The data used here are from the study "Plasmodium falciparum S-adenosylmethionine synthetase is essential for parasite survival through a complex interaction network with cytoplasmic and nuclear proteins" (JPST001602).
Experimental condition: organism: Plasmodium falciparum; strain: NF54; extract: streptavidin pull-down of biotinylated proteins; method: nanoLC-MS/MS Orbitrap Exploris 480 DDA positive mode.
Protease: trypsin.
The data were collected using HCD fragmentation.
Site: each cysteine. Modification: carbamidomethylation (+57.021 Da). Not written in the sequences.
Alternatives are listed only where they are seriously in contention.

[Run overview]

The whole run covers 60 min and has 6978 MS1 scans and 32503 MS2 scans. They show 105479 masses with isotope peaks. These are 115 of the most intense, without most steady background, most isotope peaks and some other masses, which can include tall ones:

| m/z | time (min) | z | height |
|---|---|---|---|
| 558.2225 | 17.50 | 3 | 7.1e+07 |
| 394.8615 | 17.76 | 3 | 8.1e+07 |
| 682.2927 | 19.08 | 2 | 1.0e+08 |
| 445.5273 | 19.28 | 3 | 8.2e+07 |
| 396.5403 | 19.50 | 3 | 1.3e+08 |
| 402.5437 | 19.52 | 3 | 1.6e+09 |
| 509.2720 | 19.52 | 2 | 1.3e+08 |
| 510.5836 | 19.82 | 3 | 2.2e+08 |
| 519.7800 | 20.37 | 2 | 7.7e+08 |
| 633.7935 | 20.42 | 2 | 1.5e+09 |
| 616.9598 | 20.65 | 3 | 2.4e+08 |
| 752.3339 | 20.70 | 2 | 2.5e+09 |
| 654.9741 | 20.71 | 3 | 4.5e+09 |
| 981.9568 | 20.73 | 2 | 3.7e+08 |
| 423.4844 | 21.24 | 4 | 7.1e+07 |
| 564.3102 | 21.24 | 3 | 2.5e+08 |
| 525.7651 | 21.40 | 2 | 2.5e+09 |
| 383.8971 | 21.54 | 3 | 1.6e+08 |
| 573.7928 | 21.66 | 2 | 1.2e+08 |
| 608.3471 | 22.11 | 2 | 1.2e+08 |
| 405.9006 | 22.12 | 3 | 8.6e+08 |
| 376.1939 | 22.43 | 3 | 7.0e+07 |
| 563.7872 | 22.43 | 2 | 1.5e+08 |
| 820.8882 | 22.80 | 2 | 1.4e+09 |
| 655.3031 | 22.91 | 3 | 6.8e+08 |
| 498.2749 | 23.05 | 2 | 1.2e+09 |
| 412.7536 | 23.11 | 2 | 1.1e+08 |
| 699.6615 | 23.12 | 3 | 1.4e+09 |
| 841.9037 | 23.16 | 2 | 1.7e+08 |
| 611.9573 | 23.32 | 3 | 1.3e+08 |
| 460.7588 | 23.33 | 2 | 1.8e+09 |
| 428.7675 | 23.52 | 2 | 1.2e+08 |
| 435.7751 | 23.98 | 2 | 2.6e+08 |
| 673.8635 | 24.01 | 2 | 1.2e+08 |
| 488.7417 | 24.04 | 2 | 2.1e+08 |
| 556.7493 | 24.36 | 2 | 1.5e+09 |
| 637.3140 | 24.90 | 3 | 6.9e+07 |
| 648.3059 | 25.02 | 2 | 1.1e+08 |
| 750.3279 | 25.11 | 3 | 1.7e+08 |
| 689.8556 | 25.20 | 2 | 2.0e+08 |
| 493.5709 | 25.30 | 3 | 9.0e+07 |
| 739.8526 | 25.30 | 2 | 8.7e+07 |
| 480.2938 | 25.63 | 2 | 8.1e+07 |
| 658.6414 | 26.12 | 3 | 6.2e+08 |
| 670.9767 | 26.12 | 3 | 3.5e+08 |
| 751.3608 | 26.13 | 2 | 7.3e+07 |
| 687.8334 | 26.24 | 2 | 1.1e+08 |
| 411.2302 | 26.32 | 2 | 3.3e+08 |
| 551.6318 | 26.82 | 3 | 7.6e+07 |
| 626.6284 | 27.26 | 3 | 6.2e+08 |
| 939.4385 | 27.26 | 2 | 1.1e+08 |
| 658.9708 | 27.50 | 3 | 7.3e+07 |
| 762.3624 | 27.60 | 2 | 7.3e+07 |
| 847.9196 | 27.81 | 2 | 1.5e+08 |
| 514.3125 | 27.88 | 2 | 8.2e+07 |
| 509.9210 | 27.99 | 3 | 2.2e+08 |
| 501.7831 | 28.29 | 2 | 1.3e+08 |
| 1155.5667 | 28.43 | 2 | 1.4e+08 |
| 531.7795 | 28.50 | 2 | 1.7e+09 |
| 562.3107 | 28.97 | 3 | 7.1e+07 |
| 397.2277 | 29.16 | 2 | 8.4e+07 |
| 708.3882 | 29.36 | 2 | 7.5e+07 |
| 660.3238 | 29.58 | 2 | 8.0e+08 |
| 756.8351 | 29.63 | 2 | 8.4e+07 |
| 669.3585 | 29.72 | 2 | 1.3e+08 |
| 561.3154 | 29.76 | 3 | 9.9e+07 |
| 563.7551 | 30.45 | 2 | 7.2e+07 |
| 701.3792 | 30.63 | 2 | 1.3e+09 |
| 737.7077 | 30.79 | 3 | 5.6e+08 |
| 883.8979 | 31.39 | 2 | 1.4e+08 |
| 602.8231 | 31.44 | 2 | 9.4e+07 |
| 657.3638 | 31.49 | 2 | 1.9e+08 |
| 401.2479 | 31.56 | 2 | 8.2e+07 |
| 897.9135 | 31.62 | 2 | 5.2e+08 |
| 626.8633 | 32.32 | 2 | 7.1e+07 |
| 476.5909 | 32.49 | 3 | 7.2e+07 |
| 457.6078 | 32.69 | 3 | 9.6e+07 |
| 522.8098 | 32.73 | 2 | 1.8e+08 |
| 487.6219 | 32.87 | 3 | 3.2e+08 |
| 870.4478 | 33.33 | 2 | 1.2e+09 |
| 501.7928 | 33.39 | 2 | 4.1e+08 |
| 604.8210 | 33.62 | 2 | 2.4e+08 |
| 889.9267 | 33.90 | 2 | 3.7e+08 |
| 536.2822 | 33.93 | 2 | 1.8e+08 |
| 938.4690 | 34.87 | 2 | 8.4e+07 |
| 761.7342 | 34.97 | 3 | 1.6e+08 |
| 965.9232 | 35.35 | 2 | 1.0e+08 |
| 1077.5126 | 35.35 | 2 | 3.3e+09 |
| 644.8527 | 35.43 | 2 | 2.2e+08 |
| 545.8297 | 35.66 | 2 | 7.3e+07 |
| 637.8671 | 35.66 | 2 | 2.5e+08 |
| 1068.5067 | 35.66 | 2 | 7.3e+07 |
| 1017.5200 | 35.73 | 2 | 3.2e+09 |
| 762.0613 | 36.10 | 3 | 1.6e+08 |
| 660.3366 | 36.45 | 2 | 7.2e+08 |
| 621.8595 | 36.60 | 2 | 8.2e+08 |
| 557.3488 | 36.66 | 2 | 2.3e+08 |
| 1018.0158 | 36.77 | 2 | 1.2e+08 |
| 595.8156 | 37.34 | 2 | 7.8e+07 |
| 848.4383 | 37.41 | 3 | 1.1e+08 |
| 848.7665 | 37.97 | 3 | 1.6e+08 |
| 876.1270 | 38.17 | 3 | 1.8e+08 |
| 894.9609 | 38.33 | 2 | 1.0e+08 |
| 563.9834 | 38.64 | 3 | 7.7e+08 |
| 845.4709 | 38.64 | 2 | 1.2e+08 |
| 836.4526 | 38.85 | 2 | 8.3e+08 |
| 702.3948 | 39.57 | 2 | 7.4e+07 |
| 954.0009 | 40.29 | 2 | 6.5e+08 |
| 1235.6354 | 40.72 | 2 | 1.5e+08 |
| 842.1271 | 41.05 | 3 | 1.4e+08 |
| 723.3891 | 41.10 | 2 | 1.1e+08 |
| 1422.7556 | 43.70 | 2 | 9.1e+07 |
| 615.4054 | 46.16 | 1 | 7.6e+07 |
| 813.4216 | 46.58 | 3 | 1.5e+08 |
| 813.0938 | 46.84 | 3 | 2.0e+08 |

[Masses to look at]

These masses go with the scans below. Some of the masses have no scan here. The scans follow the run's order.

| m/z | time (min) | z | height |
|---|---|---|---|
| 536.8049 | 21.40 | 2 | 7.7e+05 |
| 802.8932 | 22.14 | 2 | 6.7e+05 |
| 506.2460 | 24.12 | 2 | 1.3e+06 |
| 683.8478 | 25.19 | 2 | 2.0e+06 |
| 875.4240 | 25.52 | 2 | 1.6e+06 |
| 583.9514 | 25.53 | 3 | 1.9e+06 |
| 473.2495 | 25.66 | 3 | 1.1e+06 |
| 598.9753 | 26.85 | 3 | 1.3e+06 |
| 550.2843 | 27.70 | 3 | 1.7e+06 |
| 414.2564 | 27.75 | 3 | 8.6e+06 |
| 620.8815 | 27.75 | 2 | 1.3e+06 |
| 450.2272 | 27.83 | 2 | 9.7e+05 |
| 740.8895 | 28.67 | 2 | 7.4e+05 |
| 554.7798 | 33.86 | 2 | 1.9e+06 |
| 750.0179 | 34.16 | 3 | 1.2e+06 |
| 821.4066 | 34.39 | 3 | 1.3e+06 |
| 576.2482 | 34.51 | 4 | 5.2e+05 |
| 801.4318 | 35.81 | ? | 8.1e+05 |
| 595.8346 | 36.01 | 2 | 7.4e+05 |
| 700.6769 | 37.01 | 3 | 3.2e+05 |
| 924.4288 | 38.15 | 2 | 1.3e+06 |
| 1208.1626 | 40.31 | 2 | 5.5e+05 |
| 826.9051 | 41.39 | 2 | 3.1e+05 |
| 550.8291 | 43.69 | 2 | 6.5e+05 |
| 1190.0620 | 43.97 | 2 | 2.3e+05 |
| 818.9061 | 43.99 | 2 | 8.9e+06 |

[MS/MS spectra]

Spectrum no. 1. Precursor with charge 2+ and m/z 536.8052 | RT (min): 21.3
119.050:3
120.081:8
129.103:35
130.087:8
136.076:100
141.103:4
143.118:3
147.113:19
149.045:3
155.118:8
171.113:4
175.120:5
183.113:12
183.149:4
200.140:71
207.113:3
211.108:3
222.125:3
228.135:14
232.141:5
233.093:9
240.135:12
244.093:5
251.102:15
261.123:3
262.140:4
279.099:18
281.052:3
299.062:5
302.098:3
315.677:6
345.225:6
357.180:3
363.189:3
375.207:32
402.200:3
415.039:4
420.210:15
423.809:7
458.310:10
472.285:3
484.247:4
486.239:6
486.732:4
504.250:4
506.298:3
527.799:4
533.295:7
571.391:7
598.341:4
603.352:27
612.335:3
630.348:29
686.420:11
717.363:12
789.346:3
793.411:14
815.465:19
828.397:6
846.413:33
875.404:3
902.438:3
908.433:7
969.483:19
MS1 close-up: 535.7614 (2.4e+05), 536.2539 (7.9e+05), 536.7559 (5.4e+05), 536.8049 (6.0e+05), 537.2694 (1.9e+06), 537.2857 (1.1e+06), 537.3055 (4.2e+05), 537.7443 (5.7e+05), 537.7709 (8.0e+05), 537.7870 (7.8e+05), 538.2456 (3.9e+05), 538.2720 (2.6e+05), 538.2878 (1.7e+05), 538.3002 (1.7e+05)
Fragment assignments: 175.120 y1+, 232.141 y2+, 240.135 b2-H2O+, 345.225 y3+, 458.310 y4+, 472.285 y8++, 527.799 prec-H2O++, 571.391 y5+, 686.420 y6+, 815.465 y7+
Interpretation: EKEDIILGR (confidence 90%)

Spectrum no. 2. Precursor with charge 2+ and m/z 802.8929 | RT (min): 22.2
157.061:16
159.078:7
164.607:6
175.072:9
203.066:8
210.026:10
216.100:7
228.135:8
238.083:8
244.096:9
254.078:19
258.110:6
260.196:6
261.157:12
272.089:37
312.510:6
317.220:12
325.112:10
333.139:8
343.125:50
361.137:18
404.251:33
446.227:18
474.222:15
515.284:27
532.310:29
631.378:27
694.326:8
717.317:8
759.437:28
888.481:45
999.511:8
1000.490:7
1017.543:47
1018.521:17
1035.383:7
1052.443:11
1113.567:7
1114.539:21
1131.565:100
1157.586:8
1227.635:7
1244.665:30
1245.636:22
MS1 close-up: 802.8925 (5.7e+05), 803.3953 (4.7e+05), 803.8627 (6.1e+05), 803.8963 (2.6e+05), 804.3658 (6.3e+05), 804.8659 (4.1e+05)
Fragment assignments: 159.078 SA internal, 175.072 a2+, 203.066 b2+, 216.100 QS internal, 228.135 LN internal, 258.110 EQ internal, 260.196 y2+, 272.089 b3-H2O+, 317.220 y3+, 333.139 a4+, 343.125 b4-H2O+, 361.137 b4+, 404.251 y4+, 446.227 a5+, 474.222 b5+, 515.284 y5-NH3+, 532.310 y5+, 631.378 y6+, 759.437 y7+, 888.481 y8+, 999.511 y9-H2O+, 1000.490 y9-NH3+, 1114.539 y10-NH3+, 1131.565 y10+, 1227.635 y11-NH3+
Interpretation: N(deam)SSALNEEQVQSGIK (confidence 99%)

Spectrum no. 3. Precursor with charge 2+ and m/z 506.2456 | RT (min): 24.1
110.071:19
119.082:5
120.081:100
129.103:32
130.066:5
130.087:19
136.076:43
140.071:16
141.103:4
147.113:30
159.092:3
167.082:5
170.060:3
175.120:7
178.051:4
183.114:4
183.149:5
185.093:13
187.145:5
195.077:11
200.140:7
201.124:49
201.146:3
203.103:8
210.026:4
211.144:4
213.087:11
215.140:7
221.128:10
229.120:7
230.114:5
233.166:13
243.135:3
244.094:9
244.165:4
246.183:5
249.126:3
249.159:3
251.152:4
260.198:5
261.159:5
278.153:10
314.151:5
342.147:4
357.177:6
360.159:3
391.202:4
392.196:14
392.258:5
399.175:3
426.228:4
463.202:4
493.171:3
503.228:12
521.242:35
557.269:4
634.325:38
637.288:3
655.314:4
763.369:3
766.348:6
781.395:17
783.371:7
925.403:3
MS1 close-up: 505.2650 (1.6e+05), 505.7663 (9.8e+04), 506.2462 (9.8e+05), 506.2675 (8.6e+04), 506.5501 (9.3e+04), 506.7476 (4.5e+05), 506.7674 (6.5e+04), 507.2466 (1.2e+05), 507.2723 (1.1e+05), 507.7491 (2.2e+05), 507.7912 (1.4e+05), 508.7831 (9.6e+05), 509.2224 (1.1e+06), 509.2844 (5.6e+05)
Fragment assignments: 120.081 imm F, 129.103 y1-H2O+, 130.087 y1-NH3+, 147.113 y1+, 203.103 a2+, 213.087 b2-H2O+, 215.140 IE-CO internal, 221.128 TF-CO internal, 233.166 FI-CO internal, 243.135 IE internal, 244.094 EN internal, 249.126 TF internal, 261.159 FI internal, 278.153 y2+, 357.177 IEN internal, 360.159 b3-H2O+, 391.202 y6++, 392.196 y3+, 503.228 y4-H2O+, 521.242 y4+, 634.325 y5+, 763.369 y6-H2O+, 781.395 y6+
Interpretation: ETFIENMK (confidence 99%)

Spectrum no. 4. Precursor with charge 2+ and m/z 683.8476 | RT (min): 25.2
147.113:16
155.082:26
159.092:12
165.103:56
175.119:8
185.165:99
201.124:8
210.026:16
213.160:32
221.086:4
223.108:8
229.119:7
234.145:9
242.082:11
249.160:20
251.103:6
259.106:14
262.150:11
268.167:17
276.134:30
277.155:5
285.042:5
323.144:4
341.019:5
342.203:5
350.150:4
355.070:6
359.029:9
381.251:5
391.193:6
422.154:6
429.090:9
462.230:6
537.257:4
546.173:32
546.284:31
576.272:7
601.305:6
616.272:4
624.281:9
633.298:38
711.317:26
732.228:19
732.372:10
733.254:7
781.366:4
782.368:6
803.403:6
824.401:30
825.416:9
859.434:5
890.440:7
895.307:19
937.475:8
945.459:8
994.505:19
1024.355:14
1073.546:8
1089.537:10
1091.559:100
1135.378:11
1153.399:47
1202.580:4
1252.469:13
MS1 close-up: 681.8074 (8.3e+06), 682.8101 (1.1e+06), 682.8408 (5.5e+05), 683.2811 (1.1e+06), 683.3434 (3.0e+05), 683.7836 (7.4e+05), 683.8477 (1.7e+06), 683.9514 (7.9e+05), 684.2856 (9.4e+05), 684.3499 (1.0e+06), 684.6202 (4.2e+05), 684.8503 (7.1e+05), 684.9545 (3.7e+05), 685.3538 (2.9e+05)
Fragment assignments: 147.113 y1+, 259.106 b2-NH3+, 268.167 PGI internal, 276.134 b2+, 381.251 PGIL internal, 537.257 y5+, 546.284 y11++, 601.305 y12-H2O++, 624.281 y6+, 711.317 y7+, 824.401 y8+, 994.505 y10+, 1073.546 y11-H2O+, 1091.559 y11+, 1202.580 b12-H2O+
Interpretation: FQPGILSSSTSDK (confidence 99%)

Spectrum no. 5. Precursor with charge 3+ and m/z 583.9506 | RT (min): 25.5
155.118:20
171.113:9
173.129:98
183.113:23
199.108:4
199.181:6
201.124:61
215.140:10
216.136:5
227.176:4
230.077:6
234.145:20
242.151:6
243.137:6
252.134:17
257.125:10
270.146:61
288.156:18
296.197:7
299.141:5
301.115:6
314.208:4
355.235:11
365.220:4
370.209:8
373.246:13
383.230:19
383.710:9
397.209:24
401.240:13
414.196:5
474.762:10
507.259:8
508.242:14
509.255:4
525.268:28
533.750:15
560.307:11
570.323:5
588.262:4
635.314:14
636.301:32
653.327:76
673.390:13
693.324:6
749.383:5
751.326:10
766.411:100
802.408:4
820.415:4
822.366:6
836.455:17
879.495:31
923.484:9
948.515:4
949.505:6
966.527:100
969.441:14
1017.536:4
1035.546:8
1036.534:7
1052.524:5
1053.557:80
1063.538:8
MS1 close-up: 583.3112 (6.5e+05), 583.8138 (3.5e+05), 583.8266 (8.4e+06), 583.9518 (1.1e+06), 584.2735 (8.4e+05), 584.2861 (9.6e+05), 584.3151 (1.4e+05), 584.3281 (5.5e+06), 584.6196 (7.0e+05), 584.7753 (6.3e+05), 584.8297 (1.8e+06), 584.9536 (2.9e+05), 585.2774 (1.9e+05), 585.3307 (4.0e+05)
Fragment assignments: 314.208 y3-NH3+, 560.307 y5+, 588.262 b5+, 673.390 y6+, 751.326 b6+, 836.455 y7+
Interpretation: NKEESYYYINDAIK (confidence 90%)
Apparently also in the isolation window: LSSLIQQYSK/2 at m/z 583.83, with 201.124 b2+, 234.145 y2+, 288.156 b3+, 397.209 y3+, 401.240 b4+, 525.268 y4+, 653.327 y5+, 766.411 y6+, 879.495 y7+, 966.527 y8+, 1053.557 y9+

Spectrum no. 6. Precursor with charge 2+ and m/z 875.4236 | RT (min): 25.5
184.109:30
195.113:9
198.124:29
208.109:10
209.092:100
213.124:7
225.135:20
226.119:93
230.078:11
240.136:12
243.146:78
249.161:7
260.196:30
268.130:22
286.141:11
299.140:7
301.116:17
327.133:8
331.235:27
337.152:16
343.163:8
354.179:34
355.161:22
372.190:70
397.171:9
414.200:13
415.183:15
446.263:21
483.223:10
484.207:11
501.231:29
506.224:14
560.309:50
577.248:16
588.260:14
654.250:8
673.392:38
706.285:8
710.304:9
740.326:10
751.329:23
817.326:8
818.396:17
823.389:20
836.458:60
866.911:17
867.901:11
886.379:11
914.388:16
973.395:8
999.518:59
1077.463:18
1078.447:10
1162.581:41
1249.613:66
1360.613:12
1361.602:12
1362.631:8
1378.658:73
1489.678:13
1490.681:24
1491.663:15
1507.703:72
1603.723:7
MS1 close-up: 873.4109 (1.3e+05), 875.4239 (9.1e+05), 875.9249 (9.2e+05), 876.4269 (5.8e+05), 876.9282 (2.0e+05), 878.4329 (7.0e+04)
Same neutral mass as scan 5, in a different charge state and at about the same time. The peaks in common include that scan's b5+, b6+, y5+, y6+ and y7+.
Fragment assignments: 225.135 b2-H2O+, 226.119 b2-NH3+, 230.078 ND internal, 243.146 b2+, 260.196 y2+, 299.140 YY-CO internal, 301.116 NDA internal, 327.133 YY internal, 331.235 y3+, 343.163 IND internal, 354.179 b3-H2O+, 355.161 b3-NH3+, 372.190 b3+, 414.200 INDA internal, 446.263 y4+, 483.223 b4-H2O+, 484.207 b4-NH3+, 501.231 b4+, 506.224 YIND internal, 560.309 y5+, 588.260 b5+, 673.392 y6+, 710.304 b11++, 751.329 b6+, 818.396 y13++, 836.458 y7+, 866.911 prec-NH3++, 914.388 b7+, 999.518 y8+, 1077.463 b8+, 1162.581 y9+, 1249.613 y10+, 1378.658 y11+, 1489.678 y12-H2O+, 1490.681 y12-NH3+, 1507.703 y12+, 1603.723 b13+
Interpretation: NKEESYYYINDAIK (confidence 99%)

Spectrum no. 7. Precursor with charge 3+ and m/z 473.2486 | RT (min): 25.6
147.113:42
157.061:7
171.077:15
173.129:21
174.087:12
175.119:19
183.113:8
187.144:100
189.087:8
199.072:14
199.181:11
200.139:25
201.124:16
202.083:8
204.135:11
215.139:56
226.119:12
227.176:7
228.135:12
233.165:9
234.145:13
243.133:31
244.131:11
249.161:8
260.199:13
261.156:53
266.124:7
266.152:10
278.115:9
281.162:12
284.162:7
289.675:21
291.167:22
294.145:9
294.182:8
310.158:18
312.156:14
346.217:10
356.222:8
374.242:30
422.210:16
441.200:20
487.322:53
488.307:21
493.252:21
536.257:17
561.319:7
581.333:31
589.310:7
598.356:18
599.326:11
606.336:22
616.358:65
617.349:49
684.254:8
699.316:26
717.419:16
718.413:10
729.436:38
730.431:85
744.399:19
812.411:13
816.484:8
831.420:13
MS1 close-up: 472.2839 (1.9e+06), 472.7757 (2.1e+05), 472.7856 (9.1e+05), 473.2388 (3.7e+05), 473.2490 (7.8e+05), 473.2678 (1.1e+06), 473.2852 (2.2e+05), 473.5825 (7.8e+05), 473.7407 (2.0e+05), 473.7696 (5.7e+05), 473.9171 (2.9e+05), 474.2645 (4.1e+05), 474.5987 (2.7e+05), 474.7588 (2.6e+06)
Fragment assignments: 147.113 y1+, 204.135 y2+, 291.167 y3+, 422.210 y4+, 493.252 b5+, 536.257 y5+, 589.310 b6-NH3+, 606.336 b6+, 699.316 y6+, 812.411 y7+
Interpretation: IGAHNLLYNMSGK (confidence 90%)

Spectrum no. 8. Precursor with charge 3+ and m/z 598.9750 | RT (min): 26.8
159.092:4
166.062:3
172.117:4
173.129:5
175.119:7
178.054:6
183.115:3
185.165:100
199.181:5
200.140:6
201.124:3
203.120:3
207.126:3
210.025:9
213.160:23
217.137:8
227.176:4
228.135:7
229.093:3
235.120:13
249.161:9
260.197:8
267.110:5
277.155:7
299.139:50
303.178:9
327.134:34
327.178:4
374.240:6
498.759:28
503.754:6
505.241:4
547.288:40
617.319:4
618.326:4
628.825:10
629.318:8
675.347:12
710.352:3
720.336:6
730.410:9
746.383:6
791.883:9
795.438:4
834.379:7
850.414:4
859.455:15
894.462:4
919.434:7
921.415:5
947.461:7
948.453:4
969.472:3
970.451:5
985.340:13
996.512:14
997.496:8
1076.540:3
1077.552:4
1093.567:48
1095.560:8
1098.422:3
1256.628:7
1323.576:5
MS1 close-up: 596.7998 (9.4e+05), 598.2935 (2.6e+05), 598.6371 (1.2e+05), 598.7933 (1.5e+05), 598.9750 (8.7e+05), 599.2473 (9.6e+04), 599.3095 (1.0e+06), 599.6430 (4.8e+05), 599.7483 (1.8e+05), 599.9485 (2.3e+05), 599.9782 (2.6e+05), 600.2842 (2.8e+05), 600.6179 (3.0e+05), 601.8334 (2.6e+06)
Fragment assignments: 185.165 a2+, 200.140 IN-CO internal, 207.126 PH-CO internal, 213.160 b2+, 228.135 IN internal, 235.120 PH internal, 249.161 IY-CO internal, 260.197 y2+, 267.110 HE internal, 277.155 IY internal, 299.139 YY-CO internal, 327.134 YY internal, 374.240 y3+, 498.759 y8++, 547.288 y9++, 710.352 y11++, 720.336 PHEINE internal, 730.410 y6+, 791.883 y12++, 859.455 y7+, 996.512 y8+, 1076.540 y9-NH3+, 1077.552 y9-NH3+ iso1, 1093.567 y9+, 1256.628 y10+
Interpretation: VIYYYPHEINENIK (confidence 99%)

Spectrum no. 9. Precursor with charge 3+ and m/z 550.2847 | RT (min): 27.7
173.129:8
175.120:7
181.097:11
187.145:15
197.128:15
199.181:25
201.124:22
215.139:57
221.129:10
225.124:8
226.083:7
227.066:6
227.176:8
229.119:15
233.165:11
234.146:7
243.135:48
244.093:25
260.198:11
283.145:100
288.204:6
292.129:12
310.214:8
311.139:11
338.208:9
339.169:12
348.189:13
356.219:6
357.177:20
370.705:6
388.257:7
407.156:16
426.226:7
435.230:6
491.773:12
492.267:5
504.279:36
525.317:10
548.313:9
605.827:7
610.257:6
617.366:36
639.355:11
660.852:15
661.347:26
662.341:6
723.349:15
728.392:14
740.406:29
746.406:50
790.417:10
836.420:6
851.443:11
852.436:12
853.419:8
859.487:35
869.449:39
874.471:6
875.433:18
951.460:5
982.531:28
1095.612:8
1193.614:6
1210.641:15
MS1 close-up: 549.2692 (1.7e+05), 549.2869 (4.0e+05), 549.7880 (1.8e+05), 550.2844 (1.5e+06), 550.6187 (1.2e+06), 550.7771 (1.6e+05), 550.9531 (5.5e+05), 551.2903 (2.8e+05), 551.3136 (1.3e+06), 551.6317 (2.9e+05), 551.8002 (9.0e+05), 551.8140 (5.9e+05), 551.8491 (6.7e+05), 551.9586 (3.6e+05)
Fragment assignments: 260.198 y2+, 283.145 a2+, 311.139 b2+, 338.208 LLE-H2O internal, 356.219 LLE internal, 357.177 QDL internal, 370.705 y6++, 388.257 y3+, 407.156 YQD internal, 426.226 y7-H2O++, 435.230 y7++, 491.773 y8++, 525.317 y4+, 548.313 y9++, 605.827 y10++, 639.355 y5+, 660.852 y11-H2O++, 661.347 y11-NH3++, 740.406 y6+, 851.443 y7-H2O+, 852.436 y7-NH3+, 869.449 y7+, 982.531 y8+, 1095.612 y9+, 1193.614 y10-NH3+, 1210.641 y10+
Interpretation: FYQDLLETNHQLK (confidence 99%)

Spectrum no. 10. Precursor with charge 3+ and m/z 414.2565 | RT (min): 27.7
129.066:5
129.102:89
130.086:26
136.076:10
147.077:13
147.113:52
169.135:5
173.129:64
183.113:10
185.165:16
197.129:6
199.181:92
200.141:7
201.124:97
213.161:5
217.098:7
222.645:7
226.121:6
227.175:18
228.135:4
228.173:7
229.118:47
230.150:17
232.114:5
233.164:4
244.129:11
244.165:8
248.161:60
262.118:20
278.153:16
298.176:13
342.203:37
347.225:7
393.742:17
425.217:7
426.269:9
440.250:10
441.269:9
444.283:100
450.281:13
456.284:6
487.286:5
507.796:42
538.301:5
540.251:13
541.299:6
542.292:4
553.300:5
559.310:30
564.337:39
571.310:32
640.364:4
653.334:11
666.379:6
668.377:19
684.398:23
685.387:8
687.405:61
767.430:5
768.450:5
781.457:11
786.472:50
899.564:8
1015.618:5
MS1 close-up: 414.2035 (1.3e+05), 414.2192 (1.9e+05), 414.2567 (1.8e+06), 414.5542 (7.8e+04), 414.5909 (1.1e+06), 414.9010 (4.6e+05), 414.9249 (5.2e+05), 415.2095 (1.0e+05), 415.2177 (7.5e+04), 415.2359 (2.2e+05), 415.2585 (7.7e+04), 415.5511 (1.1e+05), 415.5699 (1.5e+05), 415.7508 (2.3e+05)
Fragment assignments: 129.102 y1-H2O+, 130.086 y1-NH3+, 147.113 y1+, 169.135 PV-CO internal, 173.129 VT-CO internal, 183.113 VT-H2O internal, 185.165 IV-CO internal, 197.129 PV internal, 199.181 a2+, 201.124 VT internal, 213.161 IV internal, 222.645 y4++, 227.175 b2+, 228.173 VK internal, 229.118 LD internal, 230.150 y2-H2O+, 244.129 KD internal, 248.161 y2+, 298.176 PVT internal, 342.203 b3+, 393.742 y7++, 426.269 y4-H2O+, 440.250 VKDP internal, 441.269 LDIV internal, 444.283 y4+, 450.281 y8++, 456.284 DIVK internal, 507.796 y9++, 541.299 y5-H2O+, 559.310 y5+, 564.337 y10++, 687.405 y6+, 786.472 y7+, 899.564 y8+
Interpretation: LLDIVKDPVTK (confidence 99%)

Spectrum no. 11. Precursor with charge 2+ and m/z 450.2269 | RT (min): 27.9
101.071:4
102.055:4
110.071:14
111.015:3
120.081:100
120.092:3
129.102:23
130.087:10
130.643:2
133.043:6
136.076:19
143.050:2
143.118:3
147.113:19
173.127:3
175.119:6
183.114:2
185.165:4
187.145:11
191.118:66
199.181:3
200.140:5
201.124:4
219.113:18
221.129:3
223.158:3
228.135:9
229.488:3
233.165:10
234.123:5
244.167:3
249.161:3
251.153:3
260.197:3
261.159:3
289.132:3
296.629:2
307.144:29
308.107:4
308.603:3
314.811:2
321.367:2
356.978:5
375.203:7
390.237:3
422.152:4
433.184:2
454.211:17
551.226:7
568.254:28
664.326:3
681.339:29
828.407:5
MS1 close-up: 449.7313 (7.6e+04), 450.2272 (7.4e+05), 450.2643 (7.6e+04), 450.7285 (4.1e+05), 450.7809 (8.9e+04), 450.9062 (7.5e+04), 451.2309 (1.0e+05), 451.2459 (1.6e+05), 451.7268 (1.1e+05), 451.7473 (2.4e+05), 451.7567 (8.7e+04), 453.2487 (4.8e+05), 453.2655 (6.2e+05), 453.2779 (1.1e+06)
Fragment assignments: 120.081 imm F, 129.102 y1-H2O+, 130.087 y1-NH3+, 133.043 imm C(cam), 147.113 y1+, 191.118 a2+, 200.140 IN-CO internal, 219.113 b2+, 228.135 IN internal, 233.165 FI-CO internal, 261.159 FI internal, 289.132 y2-H2O+, 307.144 y2+, 308.107 FC internal, 375.203 FIN internal, 422.152 NFC internal, 454.211 y3+, 551.226 y4-NH3+, 568.254 y4+, 681.339 y5+, 828.407 y6+
Interpretation: AFINFCK (confidence 99%)

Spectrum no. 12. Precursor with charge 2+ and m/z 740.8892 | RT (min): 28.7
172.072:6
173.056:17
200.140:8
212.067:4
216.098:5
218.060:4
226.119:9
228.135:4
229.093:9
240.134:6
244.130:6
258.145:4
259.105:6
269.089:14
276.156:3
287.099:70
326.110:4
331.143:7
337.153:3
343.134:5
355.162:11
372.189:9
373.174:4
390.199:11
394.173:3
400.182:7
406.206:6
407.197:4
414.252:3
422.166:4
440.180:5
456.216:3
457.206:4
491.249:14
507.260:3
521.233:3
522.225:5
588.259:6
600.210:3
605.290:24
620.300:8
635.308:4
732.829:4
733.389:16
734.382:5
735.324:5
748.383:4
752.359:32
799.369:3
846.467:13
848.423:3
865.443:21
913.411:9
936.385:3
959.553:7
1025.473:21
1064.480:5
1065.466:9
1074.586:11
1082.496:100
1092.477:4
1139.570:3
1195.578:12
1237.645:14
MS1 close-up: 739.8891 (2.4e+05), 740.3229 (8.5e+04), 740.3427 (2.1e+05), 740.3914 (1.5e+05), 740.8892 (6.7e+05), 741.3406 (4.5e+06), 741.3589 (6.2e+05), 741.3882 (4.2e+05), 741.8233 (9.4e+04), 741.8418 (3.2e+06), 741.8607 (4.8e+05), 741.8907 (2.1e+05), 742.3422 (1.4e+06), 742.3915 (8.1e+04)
Fragment assignments: 226.119 b2-H2O+, 244.130 b2+, 406.206 y4+, 407.197 b3+, 521.233 y5+, 522.225 b4+, 620.300 y6+, 635.308 b5+, 733.389 y7+, 748.383 b6+, 846.467 y8+, 959.553 y9+, 1074.586 y10+, 1237.645 y11+
Interpretation: DKYDLIIVDSSGR (confidence 99%)
Apparently also in the isolation window: DGNIGCLFNTNEK/2 at m/z 741.34, with 173.056 b2+, 276.156 y2+, 287.099 b3+, 390.199 y3+, 400.182 b4+, 457.206 b5+, 491.249 y4+, 605.290 y5+, 752.359 y6+, 865.443 y7+, 1025.473 y8+, 1082.496 y9+, 1092.477 b10+, 1195.578 y10+

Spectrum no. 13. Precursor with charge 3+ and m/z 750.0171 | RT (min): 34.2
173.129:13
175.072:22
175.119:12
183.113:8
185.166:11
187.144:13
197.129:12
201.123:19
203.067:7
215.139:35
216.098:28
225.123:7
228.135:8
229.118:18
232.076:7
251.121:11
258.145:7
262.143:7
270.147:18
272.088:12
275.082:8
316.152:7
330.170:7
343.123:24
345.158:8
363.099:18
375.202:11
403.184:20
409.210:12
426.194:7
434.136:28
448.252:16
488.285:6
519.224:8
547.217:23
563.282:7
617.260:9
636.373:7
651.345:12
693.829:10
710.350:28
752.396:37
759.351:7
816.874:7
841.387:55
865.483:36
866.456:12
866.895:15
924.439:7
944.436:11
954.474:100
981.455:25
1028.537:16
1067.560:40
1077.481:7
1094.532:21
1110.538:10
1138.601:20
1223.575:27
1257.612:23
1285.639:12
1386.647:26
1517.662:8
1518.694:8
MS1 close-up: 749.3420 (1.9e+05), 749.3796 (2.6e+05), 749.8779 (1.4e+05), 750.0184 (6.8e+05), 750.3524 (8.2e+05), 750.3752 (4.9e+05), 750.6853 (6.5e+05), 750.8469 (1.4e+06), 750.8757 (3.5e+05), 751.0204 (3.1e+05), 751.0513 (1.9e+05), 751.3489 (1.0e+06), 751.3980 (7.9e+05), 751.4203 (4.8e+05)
Fragment assignments: 175.072 b2+, 262.143 y2+, 270.147 b3-H2O+, 316.152 SLD internal, 330.170 DIT internal, 403.184 b4+, 409.210 y3+, 636.373 y5+, 693.829 y11++, 759.351 y12++, 866.895 y14++, 981.455 y8+, 1094.532 y9+, 1223.575 y10+, 1386.647 y11+
Interpretation: SSLDITNMYELDDDKVFDK (confidence 99%)
Apparently also in the isolation window: SDCAIIMFDVSSR/2 at m/z 750.85, with 175.119 y1+, 203.067 b2+, 363.099 b3+, 434.136 b4+, 448.252 y4+, 547.217 b5+, 563.282 y5+, 710.350 y6+, 841.387 y7+, 954.474 y8+, 1067.560 y9+, 1138.601 y10+

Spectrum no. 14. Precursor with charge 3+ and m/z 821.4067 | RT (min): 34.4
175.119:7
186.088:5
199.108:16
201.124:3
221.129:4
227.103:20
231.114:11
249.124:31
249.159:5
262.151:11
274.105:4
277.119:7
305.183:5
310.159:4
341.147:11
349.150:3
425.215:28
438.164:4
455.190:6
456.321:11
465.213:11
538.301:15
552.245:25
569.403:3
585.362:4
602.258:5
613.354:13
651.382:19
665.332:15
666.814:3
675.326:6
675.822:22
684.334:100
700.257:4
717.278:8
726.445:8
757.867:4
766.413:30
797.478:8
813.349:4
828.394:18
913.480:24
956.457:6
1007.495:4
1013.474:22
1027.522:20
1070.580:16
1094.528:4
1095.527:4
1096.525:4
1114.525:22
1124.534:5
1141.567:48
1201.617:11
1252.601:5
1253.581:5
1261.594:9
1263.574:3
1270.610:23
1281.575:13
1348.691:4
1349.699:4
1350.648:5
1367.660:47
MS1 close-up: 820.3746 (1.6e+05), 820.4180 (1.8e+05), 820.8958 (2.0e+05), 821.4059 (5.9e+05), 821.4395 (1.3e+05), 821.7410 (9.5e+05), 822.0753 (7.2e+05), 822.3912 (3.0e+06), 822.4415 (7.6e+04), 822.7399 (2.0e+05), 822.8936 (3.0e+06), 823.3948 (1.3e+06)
Fragment assignments: 274.105 SEG internal, 305.183 y3+, 349.150 GQY internal, 465.213 y4+, 552.245 y5+, 585.362 a5+, 613.354 b5+, 665.332 y6+, 726.445 b6+, 797.478 b7+, 828.394 y7+, 956.457 y8+, 1013.474 y9+, 1070.580 b10+, 1094.528 y20-NH3++, 1096.525 y10-H2O+, 1114.525 y10+, 1201.617 b11+, 1261.594 y11+, 1348.691 b12+, 1349.699 b12+ iso1
Interpretation: KEELIIASEGMFTGQYISCGTK (confidence 99%)
Apparently also in the isolation window: EFPENNFDLIYSR/2 at m/z 822.39, with 175.119 y1+, 262.151 y2+, 277.119 b2+, 425.215 y3+, 538.301 y4+, 651.382 y5+, 766.413 y6+, 913.480 y7+, 1027.522 y8+, 1141.567 y9+, 1270.610 y10+, 1367.660 y11+

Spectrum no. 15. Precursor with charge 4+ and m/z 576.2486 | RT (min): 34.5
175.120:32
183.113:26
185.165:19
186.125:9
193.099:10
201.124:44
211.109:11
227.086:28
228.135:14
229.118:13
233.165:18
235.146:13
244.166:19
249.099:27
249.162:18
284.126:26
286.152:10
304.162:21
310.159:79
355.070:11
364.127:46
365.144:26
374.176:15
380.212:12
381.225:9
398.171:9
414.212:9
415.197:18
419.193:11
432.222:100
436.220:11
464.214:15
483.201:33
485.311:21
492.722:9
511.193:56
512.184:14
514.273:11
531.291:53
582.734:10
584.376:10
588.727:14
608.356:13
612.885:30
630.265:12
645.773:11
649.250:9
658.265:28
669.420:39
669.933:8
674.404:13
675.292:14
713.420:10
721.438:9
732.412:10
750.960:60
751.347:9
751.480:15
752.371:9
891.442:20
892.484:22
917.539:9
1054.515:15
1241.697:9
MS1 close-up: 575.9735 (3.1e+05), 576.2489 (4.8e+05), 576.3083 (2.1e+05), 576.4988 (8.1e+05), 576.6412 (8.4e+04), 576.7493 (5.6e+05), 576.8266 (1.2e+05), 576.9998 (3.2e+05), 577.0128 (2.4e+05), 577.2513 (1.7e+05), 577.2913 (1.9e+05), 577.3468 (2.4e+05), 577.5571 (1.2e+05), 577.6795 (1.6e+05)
Fragment assignments: no assignments
Interpretation: no confident match

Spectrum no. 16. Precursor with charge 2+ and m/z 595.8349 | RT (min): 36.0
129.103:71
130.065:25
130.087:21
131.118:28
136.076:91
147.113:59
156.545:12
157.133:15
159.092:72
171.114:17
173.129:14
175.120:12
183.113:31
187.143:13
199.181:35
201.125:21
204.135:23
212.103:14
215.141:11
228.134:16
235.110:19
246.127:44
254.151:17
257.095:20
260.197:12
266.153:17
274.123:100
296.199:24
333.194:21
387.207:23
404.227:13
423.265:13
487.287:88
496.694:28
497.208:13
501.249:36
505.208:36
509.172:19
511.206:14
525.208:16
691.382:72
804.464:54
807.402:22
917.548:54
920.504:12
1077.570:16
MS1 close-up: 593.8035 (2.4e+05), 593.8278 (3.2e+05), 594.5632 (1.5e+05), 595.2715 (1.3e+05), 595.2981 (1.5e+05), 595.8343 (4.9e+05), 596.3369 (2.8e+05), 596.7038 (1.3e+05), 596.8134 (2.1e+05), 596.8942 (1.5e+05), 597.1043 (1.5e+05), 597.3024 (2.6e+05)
Fragment assignments: 129.103 y1-H2O+, 130.087 y1-NH3+, 147.113 y1+, 204.135 y2+, 246.127 a2+, 274.123 b2+, 387.207 b3+, 487.287 y5+, 691.382 y7+, 804.464 y8+, 917.548 y9+, 1077.570 y10+
Interpretation: ICLIGFPSVGK (confidence 99%)

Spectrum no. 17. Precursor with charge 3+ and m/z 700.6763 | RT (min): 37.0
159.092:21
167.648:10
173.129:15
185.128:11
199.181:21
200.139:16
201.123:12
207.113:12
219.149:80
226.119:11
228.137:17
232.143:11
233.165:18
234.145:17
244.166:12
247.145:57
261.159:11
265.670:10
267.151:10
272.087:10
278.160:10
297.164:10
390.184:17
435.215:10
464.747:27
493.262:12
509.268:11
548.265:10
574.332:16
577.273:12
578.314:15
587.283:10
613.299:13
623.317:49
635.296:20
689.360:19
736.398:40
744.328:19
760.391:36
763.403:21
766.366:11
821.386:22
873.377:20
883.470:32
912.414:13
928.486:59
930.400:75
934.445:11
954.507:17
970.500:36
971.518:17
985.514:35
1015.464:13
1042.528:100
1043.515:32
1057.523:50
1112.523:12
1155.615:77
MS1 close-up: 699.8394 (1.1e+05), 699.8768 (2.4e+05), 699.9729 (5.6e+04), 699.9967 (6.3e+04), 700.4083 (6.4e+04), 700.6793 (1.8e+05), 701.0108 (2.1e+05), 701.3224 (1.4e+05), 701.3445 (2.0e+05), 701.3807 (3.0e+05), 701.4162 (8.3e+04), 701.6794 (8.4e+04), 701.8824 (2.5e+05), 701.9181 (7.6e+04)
Fragment assignments: 234.145 y2+, 509.268 y4+, 613.299 b6+, 623.317 y5+, 736.398 y6+, 744.328 b7+, 873.377 b8+, 883.470 y7+, 930.400 b9+, 970.500 y8+, 1057.523 y9+, 1112.523 b11-H2O+
Interpretation: VSHTSTMEGISSFINQFSK (confidence 99%)
Apparently also in the isolation window: FVLGGPAADAGLTGR/2 at m/z 701.38, with 232.143 y2+, 247.145 b2+, 574.332 y6+, 689.360 y7+, 760.391 y8+, 928.486 y10+, 1042.528 y12+, 1155.615 y13+

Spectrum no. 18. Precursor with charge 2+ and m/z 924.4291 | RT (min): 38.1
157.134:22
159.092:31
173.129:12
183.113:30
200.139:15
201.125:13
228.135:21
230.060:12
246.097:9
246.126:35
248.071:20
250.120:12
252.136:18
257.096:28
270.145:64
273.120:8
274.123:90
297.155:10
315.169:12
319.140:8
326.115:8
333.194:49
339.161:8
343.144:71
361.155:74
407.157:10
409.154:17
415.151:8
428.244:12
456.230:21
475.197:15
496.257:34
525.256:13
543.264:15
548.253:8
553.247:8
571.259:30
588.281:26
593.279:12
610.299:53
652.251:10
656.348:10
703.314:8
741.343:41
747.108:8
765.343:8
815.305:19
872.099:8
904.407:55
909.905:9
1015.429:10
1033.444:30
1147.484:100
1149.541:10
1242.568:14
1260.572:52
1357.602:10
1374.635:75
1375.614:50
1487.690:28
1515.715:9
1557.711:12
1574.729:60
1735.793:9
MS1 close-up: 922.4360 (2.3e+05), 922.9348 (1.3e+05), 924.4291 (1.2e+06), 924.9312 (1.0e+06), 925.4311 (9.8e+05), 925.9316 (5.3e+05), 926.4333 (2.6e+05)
Fragment assignments: 159.092 imm W, 173.129 SL-CO internal, 183.113 SL-H2O internal, 200.139 LN-CO internal, 201.125 SL internal, 228.135 LN internal, 230.060 CS-H2O internal, 246.126 a2+, 248.071 CS internal, 274.123 b2+, 297.155 SLN-H2O internal, 315.169 SLN internal, 333.194 y2+, 343.144 b3-H2O+, 361.155 b3+, 407.157 NEY internal, 409.154 YMN internal, 456.230 b4-H2O+, 475.197 CSLN internal, 496.257 y3+, 571.259 b5-NH3+, 588.281 b5+, 593.279 y4-NH3+, 610.299 y4+, 741.343 y5+, 904.407 y6+, 1015.429 y7-H2O+, 1033.444 y7+, 1147.484 y8+, 1242.568 y9-H2O+, 1260.572 y9+, 1357.602 y10-NH3+, 1374.635 y10+, 1487.690 y11+, 1557.711 y12-NH3+, 1574.729 y12+
Interpretation: ICSLNLNEYMNYWK (confidence 99%)

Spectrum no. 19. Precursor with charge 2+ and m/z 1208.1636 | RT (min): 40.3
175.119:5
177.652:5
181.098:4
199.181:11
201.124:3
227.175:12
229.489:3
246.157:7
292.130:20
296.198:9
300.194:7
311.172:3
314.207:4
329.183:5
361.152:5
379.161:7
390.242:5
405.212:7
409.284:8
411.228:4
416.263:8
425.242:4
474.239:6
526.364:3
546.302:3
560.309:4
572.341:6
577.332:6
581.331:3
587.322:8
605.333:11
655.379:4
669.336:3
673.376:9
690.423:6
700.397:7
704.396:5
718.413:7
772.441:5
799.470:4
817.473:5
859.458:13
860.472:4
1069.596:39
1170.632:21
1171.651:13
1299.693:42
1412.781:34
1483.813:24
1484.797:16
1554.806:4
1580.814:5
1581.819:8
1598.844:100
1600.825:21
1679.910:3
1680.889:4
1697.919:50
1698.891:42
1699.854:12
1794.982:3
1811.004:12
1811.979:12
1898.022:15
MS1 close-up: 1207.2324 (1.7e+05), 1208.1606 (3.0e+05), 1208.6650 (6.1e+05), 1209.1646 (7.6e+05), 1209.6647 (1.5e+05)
Fragment assignments: 175.119 y1+, 199.181 a2+, 201.124 SL internal, 227.175 b2+, 246.157 y2+, 292.130 YQ internal, 300.194 SLV internal, 311.172 QSL-H2O internal, 329.183 QSL internal, 361.152 YQS-H2O internal, 379.161 YQS internal, 390.242 b3+, 405.212 LYQ internal, 416.263 y4+, 577.332 a5+, 587.322 b5-H2O+, 605.333 b5+, 690.423 a6+, 700.397 b6-H2O+, 718.413 b6+, 772.441 y7+, 799.470 b7-H2O+, 817.473 b7+, 859.458 y8+, 1069.596 y10+, 1170.632 y11+, 1299.693 y12+, 1412.781 y13+, 1483.813 y14+, 1580.814 y15-H2O+, 1581.819 y15-NH3+, 1598.844 y15+, 1679.910 y16-H2O+, 1680.889 y16-NH3+, 1697.919 y16+, 1811.004 y17+, 1898.022 y18+
Interpretation: LLYQSLVN(deam)AIETPISVQEAVAR (confidence 95%)

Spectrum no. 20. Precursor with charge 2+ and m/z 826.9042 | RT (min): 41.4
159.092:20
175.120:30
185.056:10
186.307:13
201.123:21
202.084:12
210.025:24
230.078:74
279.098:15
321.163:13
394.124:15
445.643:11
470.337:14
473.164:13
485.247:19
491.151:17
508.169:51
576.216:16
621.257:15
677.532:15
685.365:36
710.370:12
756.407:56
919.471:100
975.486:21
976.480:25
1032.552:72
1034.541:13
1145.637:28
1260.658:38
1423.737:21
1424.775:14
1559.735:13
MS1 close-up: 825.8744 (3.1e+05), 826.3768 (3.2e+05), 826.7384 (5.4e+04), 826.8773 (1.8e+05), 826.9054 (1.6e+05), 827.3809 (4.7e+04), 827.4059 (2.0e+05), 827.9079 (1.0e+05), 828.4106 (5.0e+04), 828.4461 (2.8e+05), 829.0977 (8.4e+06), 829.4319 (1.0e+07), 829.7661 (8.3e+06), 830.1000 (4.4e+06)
Fragment assignments: 175.120 y1+, 201.123 SI internal, 202.084 a2+, 230.078 b2+, 279.098 DY internal, 394.124 DYD internal, 485.247 y3+, 508.169 b4+, 621.257 b5+, 685.365 y5+, 756.407 y6+, 919.471 y7+, 1032.552 y8+, 1145.637 y9+, 1260.658 y10+, 1423.737 y11+
Interpretation: NDYDLLYASIFYR (confidence 99%)

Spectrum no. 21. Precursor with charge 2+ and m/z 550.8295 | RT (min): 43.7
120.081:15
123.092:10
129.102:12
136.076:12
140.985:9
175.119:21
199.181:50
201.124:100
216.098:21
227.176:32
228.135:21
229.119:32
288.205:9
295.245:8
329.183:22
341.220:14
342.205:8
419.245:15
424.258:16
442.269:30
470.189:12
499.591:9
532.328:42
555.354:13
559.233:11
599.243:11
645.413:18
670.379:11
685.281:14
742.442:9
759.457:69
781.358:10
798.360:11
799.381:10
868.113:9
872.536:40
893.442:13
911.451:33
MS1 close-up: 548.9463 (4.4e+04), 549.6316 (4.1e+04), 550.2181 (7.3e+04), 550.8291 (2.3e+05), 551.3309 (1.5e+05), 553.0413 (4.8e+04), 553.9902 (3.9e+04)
Fragment assignments: 175.119 y1+, 199.181 II-CO internal, 201.124 a2+, 227.176 II internal, 228.135 IN internal, 229.119 b2+, 288.205 y2+, 341.220 IIN internal, 342.205 b3+, 419.245 y3+, 532.328 y4+, 645.413 y5+, 759.457 y6+, 872.536 y7+
Interpretation: DIINLIMLR (confidence 99%)

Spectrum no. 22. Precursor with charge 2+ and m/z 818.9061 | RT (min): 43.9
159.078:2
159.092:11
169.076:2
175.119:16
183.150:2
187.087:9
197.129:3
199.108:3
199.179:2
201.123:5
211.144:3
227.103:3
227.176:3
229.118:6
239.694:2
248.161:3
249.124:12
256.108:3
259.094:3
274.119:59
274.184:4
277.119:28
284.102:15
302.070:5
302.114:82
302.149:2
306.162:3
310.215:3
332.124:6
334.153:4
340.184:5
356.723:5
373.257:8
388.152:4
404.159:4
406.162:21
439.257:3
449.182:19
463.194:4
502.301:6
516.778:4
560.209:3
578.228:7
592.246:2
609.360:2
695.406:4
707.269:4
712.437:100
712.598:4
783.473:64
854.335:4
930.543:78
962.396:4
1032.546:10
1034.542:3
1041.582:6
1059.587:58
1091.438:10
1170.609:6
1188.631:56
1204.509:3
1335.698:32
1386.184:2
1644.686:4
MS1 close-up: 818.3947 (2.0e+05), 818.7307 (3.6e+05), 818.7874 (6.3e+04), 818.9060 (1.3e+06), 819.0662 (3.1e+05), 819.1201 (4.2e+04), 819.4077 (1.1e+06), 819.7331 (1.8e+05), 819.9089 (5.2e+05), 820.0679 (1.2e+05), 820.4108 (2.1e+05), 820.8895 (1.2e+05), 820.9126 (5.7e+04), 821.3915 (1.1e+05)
Fragment assignments: 159.092 imm W, 175.119 y1+, 183.150 PI-CO internal, 201.123 EV-CO internal, 211.144 PI internal, 229.118 EV internal, 249.124 FE-CO internal, 259.094 EE internal, 274.119 a2+, 274.184 y2+, 277.119 FE internal, 284.102 b2-H2O+, 302.114 b2+, 356.723 y6++, 373.257 y3+, 388.152 FEE-H2O internal, 406.162 FEE internal, 439.257 PIEV internal, 449.182 b3+, 502.301 y4+, 560.209 b4-H2O+, 578.228 b4+, 592.246 WFEE internal, 695.406 y6-NH3+, 707.269 b5+, 712.437 y6+, 783.473 y7+, 854.335 b6+, 930.543 y8+, 1041.582 y9-H2O+, 1059.587 y9+, 1170.609 y10-H2O+, 1188.631 y10+, 1335.698 y11+
Interpretation: DWFEEFAPIEVVR (confidence 99%)

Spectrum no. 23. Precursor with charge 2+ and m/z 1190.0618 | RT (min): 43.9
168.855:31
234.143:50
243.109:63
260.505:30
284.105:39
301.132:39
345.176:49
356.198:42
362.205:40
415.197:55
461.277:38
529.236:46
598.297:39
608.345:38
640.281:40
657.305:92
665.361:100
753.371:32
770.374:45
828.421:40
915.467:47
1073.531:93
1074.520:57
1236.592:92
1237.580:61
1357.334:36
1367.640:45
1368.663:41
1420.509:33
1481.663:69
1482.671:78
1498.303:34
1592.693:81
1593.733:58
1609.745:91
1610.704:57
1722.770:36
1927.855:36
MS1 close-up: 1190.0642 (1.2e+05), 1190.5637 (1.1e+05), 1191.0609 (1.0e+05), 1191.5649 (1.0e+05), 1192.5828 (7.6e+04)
Fragment assignments: 234.143 y2+, 243.109 NQ internal, 301.132 WN internal, 345.176 y3-NH3+, 362.205 y3+, 415.197 b3+, 461.277 y4+, 529.236 b4+, 608.345 y5+, 640.281 b5-NH3+, 657.305 b5+, 665.361 y6+, 753.371 b6-NH3+, 770.374 b6+, 828.421 y7+, 915.467 y8+, 1073.531 y10+, 1236.592 y11+, 1367.640 y12+, 1481.663 y13+, 1482.671 y13+ iso1, 1592.693 y14-NH3+, 1609.745 y14+
Interpretation: DLWNQIQNMYSASYGFVQSK (confidence 99%)

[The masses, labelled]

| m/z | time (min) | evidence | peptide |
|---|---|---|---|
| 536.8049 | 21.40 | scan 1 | EKEDIILGR |
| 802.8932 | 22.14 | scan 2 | N(deam)SSALNEEQVQSGIK |
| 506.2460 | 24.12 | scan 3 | ETFIENMK |
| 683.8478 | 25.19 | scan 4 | FQPGILSSSTSDK |
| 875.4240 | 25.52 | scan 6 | NKEESYYYINDAIK |
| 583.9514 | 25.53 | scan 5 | NKEESYYYINDAIK |
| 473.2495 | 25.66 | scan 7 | IGAHNLLYNMSGK |
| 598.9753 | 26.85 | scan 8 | VIYYYPHEINENIK |
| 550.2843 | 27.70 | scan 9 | FYQDLLETNHQLK |
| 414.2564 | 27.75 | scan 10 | LLDIVKDPVTK |
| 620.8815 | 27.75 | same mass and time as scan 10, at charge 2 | LLDIVKDPVTK |
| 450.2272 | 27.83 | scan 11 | AFINFCK |
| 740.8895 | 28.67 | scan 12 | DKYDLIIVDSSGR |
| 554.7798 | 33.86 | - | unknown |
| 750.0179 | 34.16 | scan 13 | SSLDITNMYELDDDKVFDK |
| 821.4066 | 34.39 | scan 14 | KEELIIASEGMFTGQYISCGTK |
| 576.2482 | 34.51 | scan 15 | unknown |
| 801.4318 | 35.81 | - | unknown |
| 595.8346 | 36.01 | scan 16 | ICLIGFPSVGK |
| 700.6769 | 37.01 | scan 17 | VSHTSTMEGISSFINQFSK |
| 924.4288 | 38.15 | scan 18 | ICSLNLNEYMNYWK |
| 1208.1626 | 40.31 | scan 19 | LLYQSLVN(deam)AIETPISVQEAVAR |
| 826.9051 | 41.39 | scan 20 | NDYDLLYASIFYR |
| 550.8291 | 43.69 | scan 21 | DIINLIMLR |
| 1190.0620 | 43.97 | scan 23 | DLWNQIQNMYSASYGFVQSK |
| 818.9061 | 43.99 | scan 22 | DWFEEFAPIEVVR |